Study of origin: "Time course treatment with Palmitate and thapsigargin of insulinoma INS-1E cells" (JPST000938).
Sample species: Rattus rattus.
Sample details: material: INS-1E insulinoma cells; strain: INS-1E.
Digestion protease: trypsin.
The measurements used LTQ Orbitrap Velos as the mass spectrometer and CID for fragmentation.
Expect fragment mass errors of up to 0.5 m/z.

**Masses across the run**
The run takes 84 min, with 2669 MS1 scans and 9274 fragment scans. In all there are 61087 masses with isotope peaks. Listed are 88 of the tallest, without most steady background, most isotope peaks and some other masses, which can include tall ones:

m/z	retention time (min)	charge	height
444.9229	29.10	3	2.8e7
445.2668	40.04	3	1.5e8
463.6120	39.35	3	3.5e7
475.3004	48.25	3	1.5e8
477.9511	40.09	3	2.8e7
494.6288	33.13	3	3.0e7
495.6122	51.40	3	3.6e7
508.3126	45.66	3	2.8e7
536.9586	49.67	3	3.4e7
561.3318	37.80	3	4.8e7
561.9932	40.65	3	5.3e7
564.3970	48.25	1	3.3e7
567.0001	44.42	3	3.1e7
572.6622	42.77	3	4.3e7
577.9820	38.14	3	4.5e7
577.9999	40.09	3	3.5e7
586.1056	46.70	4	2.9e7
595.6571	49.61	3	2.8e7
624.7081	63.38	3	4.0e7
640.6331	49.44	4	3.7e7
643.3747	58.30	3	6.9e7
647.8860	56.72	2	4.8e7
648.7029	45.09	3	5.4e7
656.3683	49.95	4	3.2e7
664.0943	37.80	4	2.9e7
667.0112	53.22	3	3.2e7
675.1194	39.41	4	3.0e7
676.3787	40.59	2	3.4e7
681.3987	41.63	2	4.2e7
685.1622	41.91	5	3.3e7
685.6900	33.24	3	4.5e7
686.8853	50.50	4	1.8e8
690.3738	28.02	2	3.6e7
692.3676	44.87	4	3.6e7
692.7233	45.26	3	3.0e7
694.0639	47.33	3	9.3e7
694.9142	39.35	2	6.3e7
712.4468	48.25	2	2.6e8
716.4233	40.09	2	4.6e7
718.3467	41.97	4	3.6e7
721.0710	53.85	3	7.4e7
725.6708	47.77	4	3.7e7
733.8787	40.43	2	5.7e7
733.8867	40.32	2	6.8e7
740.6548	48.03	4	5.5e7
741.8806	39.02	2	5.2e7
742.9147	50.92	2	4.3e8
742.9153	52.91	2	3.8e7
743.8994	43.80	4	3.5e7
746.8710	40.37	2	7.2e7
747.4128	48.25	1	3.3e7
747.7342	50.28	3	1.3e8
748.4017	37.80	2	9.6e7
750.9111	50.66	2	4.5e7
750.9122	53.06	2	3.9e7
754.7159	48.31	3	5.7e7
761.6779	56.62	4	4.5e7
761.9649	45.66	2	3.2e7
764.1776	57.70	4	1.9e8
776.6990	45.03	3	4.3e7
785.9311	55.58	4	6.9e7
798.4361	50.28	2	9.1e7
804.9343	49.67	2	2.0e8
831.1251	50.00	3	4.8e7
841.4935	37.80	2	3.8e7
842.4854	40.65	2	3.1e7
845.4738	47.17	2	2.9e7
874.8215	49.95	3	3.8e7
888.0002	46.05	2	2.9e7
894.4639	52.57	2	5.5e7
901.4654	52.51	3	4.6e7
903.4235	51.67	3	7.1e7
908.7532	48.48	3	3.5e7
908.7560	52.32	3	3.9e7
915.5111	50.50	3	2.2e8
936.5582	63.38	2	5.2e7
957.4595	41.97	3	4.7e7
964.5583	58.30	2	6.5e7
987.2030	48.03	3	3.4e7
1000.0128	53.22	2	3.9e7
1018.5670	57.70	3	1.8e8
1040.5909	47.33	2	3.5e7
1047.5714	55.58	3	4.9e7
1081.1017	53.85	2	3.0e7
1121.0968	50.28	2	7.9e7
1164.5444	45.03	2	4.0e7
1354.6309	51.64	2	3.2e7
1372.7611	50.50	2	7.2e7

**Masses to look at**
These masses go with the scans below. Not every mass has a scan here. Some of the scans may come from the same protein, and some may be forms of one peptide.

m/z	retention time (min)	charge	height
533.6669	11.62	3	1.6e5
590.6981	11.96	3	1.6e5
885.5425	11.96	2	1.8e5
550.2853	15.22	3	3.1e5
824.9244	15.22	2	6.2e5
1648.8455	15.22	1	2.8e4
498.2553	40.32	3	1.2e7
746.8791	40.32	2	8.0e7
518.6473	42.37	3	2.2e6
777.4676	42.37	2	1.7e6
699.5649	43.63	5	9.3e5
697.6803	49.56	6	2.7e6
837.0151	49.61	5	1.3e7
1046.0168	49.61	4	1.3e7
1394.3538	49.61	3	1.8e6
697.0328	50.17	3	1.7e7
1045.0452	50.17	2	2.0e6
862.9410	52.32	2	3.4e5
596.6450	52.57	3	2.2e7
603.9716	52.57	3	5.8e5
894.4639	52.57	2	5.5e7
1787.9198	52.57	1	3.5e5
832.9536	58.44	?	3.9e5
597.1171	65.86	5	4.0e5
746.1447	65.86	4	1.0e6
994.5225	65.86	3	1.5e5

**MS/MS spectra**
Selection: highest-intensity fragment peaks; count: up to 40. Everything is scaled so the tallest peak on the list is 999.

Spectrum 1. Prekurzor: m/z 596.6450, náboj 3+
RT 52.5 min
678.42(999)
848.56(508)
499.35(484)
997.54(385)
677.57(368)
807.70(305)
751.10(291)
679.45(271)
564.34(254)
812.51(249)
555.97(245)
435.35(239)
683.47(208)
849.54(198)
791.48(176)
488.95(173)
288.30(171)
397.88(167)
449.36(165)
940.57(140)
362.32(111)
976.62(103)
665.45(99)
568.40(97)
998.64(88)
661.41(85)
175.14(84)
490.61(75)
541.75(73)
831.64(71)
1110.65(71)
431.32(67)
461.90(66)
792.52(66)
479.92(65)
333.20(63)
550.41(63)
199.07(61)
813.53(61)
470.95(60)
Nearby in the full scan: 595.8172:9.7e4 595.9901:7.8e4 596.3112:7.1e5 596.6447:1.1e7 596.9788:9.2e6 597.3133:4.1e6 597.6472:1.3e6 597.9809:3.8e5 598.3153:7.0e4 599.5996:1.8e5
Likeliest peptide: [iTRAQ8plex]-GSFSEQGINEFLR
ID confidence: high
Interpreted peaks: 678.42 (y5); 848.56 (y7); 499.35 (b7^2); 997.54 (b7); 677.57 (b10^2); 807.70 (b12^2); 751.10 (b11^2); 679.45 (y5 M+1); 564.34 (y4); 812.51 (b5); 555.97 (b8^2); 435.35 (y3); 683.47 (b4); 849.54 (y7 M+1); 791.48 (y6); 488.95 (y8^2); 288.30 (y2); 449.36 (b2); 940.57 (b6); 362.32 (b1); 976.62 (y8); 665.45 (b4-H2O); 568.40 (a3); 998.64 (b7 M+1); 661.41 (y5-NH3 or y11-H2O^2); 175.14 (y1); 1110.65 (b8); 431.32 (b2-H2O); 461.90 (b6-H2O^2); 792.52 (y6 M+1); 479.92 (y8-H2O^2); 813.53 (b5 M+1); 470.95 (b6^2)

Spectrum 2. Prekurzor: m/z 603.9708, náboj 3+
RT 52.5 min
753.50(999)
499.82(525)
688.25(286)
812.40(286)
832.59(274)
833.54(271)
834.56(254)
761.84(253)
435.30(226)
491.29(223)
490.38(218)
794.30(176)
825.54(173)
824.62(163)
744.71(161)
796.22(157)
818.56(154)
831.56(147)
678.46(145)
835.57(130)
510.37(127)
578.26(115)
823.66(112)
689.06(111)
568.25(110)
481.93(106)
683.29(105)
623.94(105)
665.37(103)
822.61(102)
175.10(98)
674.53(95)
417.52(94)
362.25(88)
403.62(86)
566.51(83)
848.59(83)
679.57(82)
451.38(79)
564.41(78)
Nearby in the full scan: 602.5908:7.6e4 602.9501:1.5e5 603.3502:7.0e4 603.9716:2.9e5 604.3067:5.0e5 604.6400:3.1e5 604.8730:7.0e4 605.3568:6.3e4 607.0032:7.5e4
Against scan 1, the neutral mass is about 21.98 Da heavier. Shared peaks include scan 1's b1, b4, y1, y3, y5 and y7. Moved by the same mass, divided by the ion's charge: scan 1's b6^2 to 481.93, b7^2 to 510.37, b10^2 to 688.25, b11^2 to 761.84, b12^2 to 818.56.
Likeliest peptide: [iTRAQ8plex]-GSFSEQGINEFLR with a sodium ion in place of a proton (+21.982 Da); the site is not settled
ID confidence: fairly high
Interpreted peaks: 688.25 (b10^2); 761.84 (b11^2); 435.30 (y3); 818.56 (b12^2); 678.46 (y5); 510.37 (b7^2); 481.93 (b6^2); 683.29 (b4); 623.94 (b9^2); 665.37 (b4-H2O); 175.10 (y1); 362.25 (b1); 848.59 (y7); 679.57 (y5 M+1)

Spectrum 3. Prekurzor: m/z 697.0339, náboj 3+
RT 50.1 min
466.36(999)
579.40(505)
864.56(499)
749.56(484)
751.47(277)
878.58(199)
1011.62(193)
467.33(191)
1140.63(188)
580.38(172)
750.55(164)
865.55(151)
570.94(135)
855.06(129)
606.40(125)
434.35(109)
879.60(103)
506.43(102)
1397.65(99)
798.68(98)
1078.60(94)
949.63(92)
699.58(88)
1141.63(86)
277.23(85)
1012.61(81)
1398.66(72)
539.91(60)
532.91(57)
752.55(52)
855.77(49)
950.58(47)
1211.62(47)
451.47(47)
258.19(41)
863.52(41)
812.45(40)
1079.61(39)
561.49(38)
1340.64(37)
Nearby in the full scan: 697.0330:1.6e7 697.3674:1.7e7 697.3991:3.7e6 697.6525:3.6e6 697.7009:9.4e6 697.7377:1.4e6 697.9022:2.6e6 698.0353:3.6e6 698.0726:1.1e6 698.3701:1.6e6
Likeliest peptide: [iTRAQ8plex]-ESTELFEAEGILPGHR
ID confidence: high
Interpreted peaks: 466.36 (y4); 579.40 (y5); 864.56 (b5); 749.56 (y7); 751.47 (b4); 878.58 (y8); 1011.62 (b6); 467.33 (y4 M+1); 1140.63 (b7); 580.38 (y5 M+1); 750.55 (y7 M+1); 865.55 (b5 M+1); 570.94 (b7^2); 606.40 (b8^2); 434.35 (b1); 879.60 (y8 M+1); 506.43 (b6^2); 1397.65 (b10); 1078.60 (y10); 949.63 (y9); 699.58 (b10^2); 1141.63 (b7 M+1); 1012.61 (b6 M+1); 1398.66 (b10 M+1); 539.91 (y10^2); 752.55 (b4 M+1); 950.58 (y9 M+1); 1211.62 (b8); 812.45 (b12^2); 1079.61 (y10 M+1); 561.49 (y5-H2O); 1340.64 (b9)

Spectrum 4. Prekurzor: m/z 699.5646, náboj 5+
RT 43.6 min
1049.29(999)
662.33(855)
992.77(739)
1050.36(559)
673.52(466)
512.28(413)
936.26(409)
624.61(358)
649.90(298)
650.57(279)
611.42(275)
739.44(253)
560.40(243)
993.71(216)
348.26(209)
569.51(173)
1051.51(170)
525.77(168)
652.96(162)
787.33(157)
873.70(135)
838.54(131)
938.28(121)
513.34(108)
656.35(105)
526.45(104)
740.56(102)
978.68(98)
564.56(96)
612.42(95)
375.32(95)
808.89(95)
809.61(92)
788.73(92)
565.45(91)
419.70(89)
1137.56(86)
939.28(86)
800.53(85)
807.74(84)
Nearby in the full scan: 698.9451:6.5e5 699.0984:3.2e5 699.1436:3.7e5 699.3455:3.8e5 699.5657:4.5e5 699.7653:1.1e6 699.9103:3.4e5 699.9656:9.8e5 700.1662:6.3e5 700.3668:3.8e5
Likeliest peptide: [iTRAQ8plex]-RPEIPTEQSREENLIPYSPDVQVHAER
ID confidence: high
Interpreted peaks: 1049.29 (b15^2); 662.33 (b14^3); 992.77 (b14^2); 512.28 (y4); 936.26 (b13^2); 624.61 (b13^3); 611.42 (y5); 739.44 (y6); 569.51 (y10^2); 525.77 (y9^2); 838.54 (y7); 513.34 (y4 M+1); 740.56 (y6 M+1); 564.56 (b7^2); 612.42 (y5 M+1); 375.32 (y3); 1137.56 (y10); 800.53 (b4)

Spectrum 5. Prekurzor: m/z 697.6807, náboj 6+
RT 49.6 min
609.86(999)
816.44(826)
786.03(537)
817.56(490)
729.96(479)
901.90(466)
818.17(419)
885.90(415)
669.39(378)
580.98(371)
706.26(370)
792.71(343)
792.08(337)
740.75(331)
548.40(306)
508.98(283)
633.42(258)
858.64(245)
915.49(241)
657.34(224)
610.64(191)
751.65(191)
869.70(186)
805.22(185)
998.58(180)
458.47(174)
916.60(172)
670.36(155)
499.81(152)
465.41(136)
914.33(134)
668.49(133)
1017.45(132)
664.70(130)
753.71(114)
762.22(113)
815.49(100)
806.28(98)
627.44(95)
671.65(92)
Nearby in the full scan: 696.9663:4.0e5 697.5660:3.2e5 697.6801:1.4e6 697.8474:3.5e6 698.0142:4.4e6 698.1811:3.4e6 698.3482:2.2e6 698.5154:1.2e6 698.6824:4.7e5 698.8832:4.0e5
Likeliest peptide: [iTRAQ8plex]-C[Carbamidomethyl]FGFVTYSNVEEADAAM[Oxidation]AASPHAVDGNTVELK[iTRAQ8plex]R
ID confidence: high
Interpreted peaks: 816.44 (b4); 817.56 (b4 M+1); 729.96 (y18^3); 669.39 (b3); 706.26 (y17^3); 792.08 (y20^3); 858.64 (y22^3); 915.49 (b5); 657.34 (y16^3); 998.58 (b6-H2O); 916.60 (b5 M+1); 670.36 (b3 M+1); 465.41 (b1); 914.33 (y14^2); 668.49 (y9^2); 753.71 (y11^2 or y19^3)

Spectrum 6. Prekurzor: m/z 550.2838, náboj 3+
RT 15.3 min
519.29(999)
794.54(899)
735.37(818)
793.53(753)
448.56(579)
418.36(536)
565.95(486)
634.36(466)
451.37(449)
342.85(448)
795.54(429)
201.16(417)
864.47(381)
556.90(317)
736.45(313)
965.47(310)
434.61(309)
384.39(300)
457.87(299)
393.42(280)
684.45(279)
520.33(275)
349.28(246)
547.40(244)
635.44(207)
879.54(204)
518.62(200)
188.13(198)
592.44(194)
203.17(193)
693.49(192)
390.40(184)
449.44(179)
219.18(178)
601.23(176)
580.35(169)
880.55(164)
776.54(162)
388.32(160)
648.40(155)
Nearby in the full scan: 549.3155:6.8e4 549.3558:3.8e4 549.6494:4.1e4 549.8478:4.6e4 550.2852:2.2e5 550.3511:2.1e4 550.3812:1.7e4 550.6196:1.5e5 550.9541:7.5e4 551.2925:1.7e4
Likeliest peptide: [iTRAQ8plex]-IEHTETDAVSSR
ID confidence: high
Interpreted peaks: 519.29 (y5); 735.37 (y7); 418.36 (b1); 565.95 (b7^2); 634.36 (y6); 342.85 (b3^2); 864.47 (y8); 556.90 (b7-H2O^2); 736.45 (y7 M+1); 965.47 (y9); 457.87 (b5^2); 393.42 (b4^2); 684.45 (b3); 520.33 (y5 M+1); 349.28 (y3); 547.40 (b2); 635.44 (y6 M+1); 592.44 (b8-H2O^2); 390.40 (a1); 601.23 (b8^2)

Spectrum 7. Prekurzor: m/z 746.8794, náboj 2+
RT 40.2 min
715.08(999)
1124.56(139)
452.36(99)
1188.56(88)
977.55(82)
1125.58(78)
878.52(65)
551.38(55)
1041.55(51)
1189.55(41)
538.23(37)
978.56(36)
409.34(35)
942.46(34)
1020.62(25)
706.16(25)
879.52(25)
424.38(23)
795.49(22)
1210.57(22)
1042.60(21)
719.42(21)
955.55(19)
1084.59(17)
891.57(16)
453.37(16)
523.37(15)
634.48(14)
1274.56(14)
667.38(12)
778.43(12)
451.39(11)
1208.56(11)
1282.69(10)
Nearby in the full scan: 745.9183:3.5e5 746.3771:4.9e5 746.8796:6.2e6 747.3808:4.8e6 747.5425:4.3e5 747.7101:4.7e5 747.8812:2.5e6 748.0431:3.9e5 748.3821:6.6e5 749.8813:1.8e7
Likeliest peptide: [iTRAQ8plex]-FVM[Oxidation]QEEFSR
ID confidence: fairly high
Interpreted peaks: 452.36 (b1); 551.38 (b2); 1041.55 (y8); 538.23 (y4); 409.34 (y3); 942.46 (y7); 424.38 (a1); 795.49 (y6); 1042.60 (y8 M+1); 955.55 (b5); 1084.59 (b6); 453.37 (b1 M+1); 523.37 (a2)

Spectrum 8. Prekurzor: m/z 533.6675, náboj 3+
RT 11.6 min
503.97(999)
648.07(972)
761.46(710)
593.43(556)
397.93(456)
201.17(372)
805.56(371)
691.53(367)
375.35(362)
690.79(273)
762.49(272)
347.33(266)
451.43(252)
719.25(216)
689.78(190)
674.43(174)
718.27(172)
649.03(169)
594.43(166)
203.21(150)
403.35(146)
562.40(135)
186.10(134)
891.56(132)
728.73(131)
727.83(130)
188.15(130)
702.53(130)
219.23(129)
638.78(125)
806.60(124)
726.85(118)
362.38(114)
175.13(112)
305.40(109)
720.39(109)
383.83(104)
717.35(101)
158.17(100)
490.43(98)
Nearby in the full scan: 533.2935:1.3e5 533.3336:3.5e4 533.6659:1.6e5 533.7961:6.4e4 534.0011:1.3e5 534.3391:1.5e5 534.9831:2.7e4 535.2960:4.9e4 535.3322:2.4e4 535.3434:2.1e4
Likeliest peptide: [iTRAQ8plex]-GK[iTRAQ8plex]PDAAK[iTRAQ8plex]
ID confidence: fairly high
Interpreted peaks: 503.97 (b4^2); 593.43 (y3); 397.93 (b2^2); 805.56 (y5); 451.43 (y1); 594.43 (y3 M+1); 403.35 (y5^2); 891.56 (b3); 806.60 (y5 M+1); 362.38 (b1)

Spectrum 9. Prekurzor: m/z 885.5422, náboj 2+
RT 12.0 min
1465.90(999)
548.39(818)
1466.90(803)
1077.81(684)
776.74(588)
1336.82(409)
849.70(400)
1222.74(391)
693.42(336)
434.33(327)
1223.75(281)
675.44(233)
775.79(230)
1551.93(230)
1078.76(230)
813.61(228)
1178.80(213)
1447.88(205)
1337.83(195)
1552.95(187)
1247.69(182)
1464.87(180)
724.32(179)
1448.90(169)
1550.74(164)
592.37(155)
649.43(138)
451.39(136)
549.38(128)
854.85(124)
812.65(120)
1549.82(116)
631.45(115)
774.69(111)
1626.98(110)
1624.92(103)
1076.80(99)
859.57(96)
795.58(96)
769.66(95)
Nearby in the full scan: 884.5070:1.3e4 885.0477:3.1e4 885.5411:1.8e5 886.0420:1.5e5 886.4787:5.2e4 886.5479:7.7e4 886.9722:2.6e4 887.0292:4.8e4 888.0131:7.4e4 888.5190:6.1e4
Likeliest peptide: [iTRAQ8plex]-EGTTPK[iTRAQ8plex]PK[iTRAQ8plex]
ID confidence: high
Interpreted peaks: 548.39 (y2); 1077.81 (y4); 1336.82 (y7); 1222.74 (b6); 693.42 (b4); 434.33 (b1); 1223.75 (b6 M+1); 675.44 (b4-H2O); 1078.76 (y4 M+1); 1178.80 (y5); 1337.83 (y7 M+1); 592.37 (b3); 451.39 (y1); 549.38 (y2 M+1); 631.45 (y6-H2O^2)

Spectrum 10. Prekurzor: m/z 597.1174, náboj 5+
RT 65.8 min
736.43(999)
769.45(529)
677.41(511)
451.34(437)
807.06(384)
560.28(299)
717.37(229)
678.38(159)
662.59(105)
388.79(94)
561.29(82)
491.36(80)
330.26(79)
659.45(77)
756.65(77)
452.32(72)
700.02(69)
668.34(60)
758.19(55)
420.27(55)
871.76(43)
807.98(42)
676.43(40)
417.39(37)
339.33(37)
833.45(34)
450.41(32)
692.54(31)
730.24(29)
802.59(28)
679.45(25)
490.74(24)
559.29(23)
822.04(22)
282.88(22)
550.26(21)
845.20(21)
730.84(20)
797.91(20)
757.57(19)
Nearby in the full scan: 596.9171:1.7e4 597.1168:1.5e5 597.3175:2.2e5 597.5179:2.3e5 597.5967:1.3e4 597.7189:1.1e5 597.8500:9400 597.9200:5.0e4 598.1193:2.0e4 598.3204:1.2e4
Likeliest peptide: [iTRAQ8plex]-DASVVGFFRDLFSDGHSEFLK[iTRAQ8plex]
ID confidence: high
Interpreted peaks: 769.45 (y17^3); 677.41 (b4); 451.34 (y1); 807.06 (b19^3); 560.28 (b3-H2O); 717.37 (y15^3); 678.38 (b4 M+1); 662.59 (y9^2); 388.79 (b5^2); 561.29 (b3-H2O M+1); 491.36 (b2); 659.45 (b4-H2O); 756.65 (b11^2); 452.32 (y1 M+1); 700.02 (b10^2); 420.27 (b1); 833.45 (b6); 550.26 (a3)

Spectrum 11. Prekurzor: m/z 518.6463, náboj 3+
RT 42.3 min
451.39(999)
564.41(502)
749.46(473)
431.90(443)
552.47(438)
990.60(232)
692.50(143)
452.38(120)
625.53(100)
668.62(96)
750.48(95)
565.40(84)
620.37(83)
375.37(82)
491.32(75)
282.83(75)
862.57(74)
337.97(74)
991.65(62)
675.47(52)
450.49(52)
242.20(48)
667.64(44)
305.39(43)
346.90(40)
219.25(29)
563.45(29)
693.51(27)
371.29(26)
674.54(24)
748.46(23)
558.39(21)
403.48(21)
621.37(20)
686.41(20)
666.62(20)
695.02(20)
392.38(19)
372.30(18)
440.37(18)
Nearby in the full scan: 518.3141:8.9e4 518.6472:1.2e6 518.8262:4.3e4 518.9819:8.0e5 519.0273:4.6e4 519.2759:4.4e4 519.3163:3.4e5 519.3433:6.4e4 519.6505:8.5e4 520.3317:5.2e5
Likeliest peptide: [iTRAQ8plex]-SVEELQLK[iTRAQ8plex]
ID confidence: high
Interpreted peaks: 451.39 (y1); 564.41 (y2); 749.46 (b4); 431.90 (b5^2); 552.47 (b7^2); 990.60 (b6); 692.50 (y3); 452.38 (y1 M+1); 750.48 (b4 M+1); 565.40 (y2 M+1); 620.37 (b3); 375.37 (b4^2); 491.32 (b2); 282.83 (y2^2); 862.57 (b5); 991.65 (b6 M+1); 675.47 (y3-NH3); 346.90 (y3^2); 693.51 (y3 M+1); 674.54 (y3-H2O); 403.48 (y4^2); 621.37 (b3 M+1); 392.38 (b1)

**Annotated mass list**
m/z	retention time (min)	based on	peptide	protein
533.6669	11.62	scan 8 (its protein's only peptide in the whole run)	[iTRAQ8plex]-GK[iTRAQ8plex]PDAAK[iTRAQ8plex]	Hmgb1 (rests on one peptide)
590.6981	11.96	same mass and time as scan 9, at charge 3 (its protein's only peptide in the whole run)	[iTRAQ8plex]-EGTTPK[iTRAQ8plex]PK[iTRAQ8plex]	Rpl37 (rests on one peptide)
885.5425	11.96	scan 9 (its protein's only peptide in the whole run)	[iTRAQ8plex]-EGTTPK[iTRAQ8plex]PK[iTRAQ8plex]	Rpl37 (rests on one peptide)
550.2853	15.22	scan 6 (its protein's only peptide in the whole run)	[iTRAQ8plex]-IEHTETDAVSSR	Tmem63b (rests on one peptide)
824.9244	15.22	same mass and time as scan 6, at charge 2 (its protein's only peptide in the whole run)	[iTRAQ8plex]-IEHTETDAVSSR	Tmem63b (rests on one peptide)
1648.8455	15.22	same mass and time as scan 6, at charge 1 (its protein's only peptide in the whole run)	[iTRAQ8plex]-IEHTETDAVSSR	Tmem63b (rests on one peptide)
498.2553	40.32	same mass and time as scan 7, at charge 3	[iTRAQ8plex]-FVM[Oxidation]QEEFSR	Pdia3
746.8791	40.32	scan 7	[iTRAQ8plex]-FVM[Oxidation]QEEFSR	Pdia3
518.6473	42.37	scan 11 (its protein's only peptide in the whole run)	[iTRAQ8plex]-SVEELQLK[iTRAQ8plex]	Clip1 (rests on one peptide)
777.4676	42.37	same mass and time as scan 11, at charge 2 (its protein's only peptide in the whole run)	[iTRAQ8plex]-SVEELQLK[iTRAQ8plex]	Clip1 (rests on one peptide)
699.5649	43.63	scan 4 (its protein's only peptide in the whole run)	[iTRAQ8plex]-RPEIPTEQSREENLIPYSPDVQVHAER	Emc1 (rests on one peptide)
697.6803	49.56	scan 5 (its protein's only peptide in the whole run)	[iTRAQ8plex]-C[Carbamidomethyl]FGFVTYSNVEEADAAM[Oxidation]AASPHAVDGNTVELK[iTRAQ8plex]R	Hnrnpa0 (rests on one peptide)
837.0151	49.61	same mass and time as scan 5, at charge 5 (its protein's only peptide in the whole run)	[iTRAQ8plex]-C[Carbamidomethyl]FGFVTYSNVEEADAAM[Oxidation]AASPHAVDGNTVELK[iTRAQ8plex]R	Hnrnpa0 (rests on one peptide)
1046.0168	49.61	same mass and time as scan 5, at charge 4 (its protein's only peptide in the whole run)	[iTRAQ8plex]-C[Carbamidomethyl]FGFVTYSNVEEADAAM[Oxidation]AASPHAVDGNTVELK[iTRAQ8plex]R	Hnrnpa0 (rests on one peptide)
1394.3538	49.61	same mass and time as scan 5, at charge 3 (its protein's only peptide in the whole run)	[iTRAQ8plex]-C[Carbamidomethyl]FGFVTYSNVEEADAAM[Oxidation]AASPHAVDGNTVELK[iTRAQ8plex]R	Hnrnpa0 (rests on one peptide)
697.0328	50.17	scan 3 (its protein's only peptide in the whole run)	[iTRAQ8plex]-ESTELFEAEGILPGHR	Ndufv3 (rests on one peptide)
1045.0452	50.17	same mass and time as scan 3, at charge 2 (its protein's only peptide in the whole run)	[iTRAQ8plex]-ESTELFEAEGILPGHR	Ndufv3 (rests on one peptide)
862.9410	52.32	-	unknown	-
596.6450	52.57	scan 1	[iTRAQ8plex]-GSFSEQGINEFLR	Pdia6
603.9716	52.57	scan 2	[iTRAQ8plex]-GSFSEQGINEFLR with a sodium ion in place of a proton (+21.982 Da) (unlocalised)	Pdia6
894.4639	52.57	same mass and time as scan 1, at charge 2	[iTRAQ8plex]-GSFSEQGINEFLR	Pdia6
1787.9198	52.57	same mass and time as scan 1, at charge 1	[iTRAQ8plex]-GSFSEQGINEFLR	Pdia6
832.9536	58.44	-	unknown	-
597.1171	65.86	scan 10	[iTRAQ8plex]-DASVVGFFRDLFSDGHSEFLK[iTRAQ8plex]	Pdia3
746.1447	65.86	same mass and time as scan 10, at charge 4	[iTRAQ8plex]-DASVVGFFRDLFSDGHSEFLK[iTRAQ8plex]	Pdia3
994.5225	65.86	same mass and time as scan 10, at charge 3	[iTRAQ8plex]-DASVVGFFRDLFSDGHSEFLK[iTRAQ8plex]	Pdia3

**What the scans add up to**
- Scans 7 and 10: 2 peptides of Protein disulfide-isomerase A3 (Pdia3, P11598, Rattus norvegicus). These scans cover residues 153-173 and 336-344 of its 505 residues.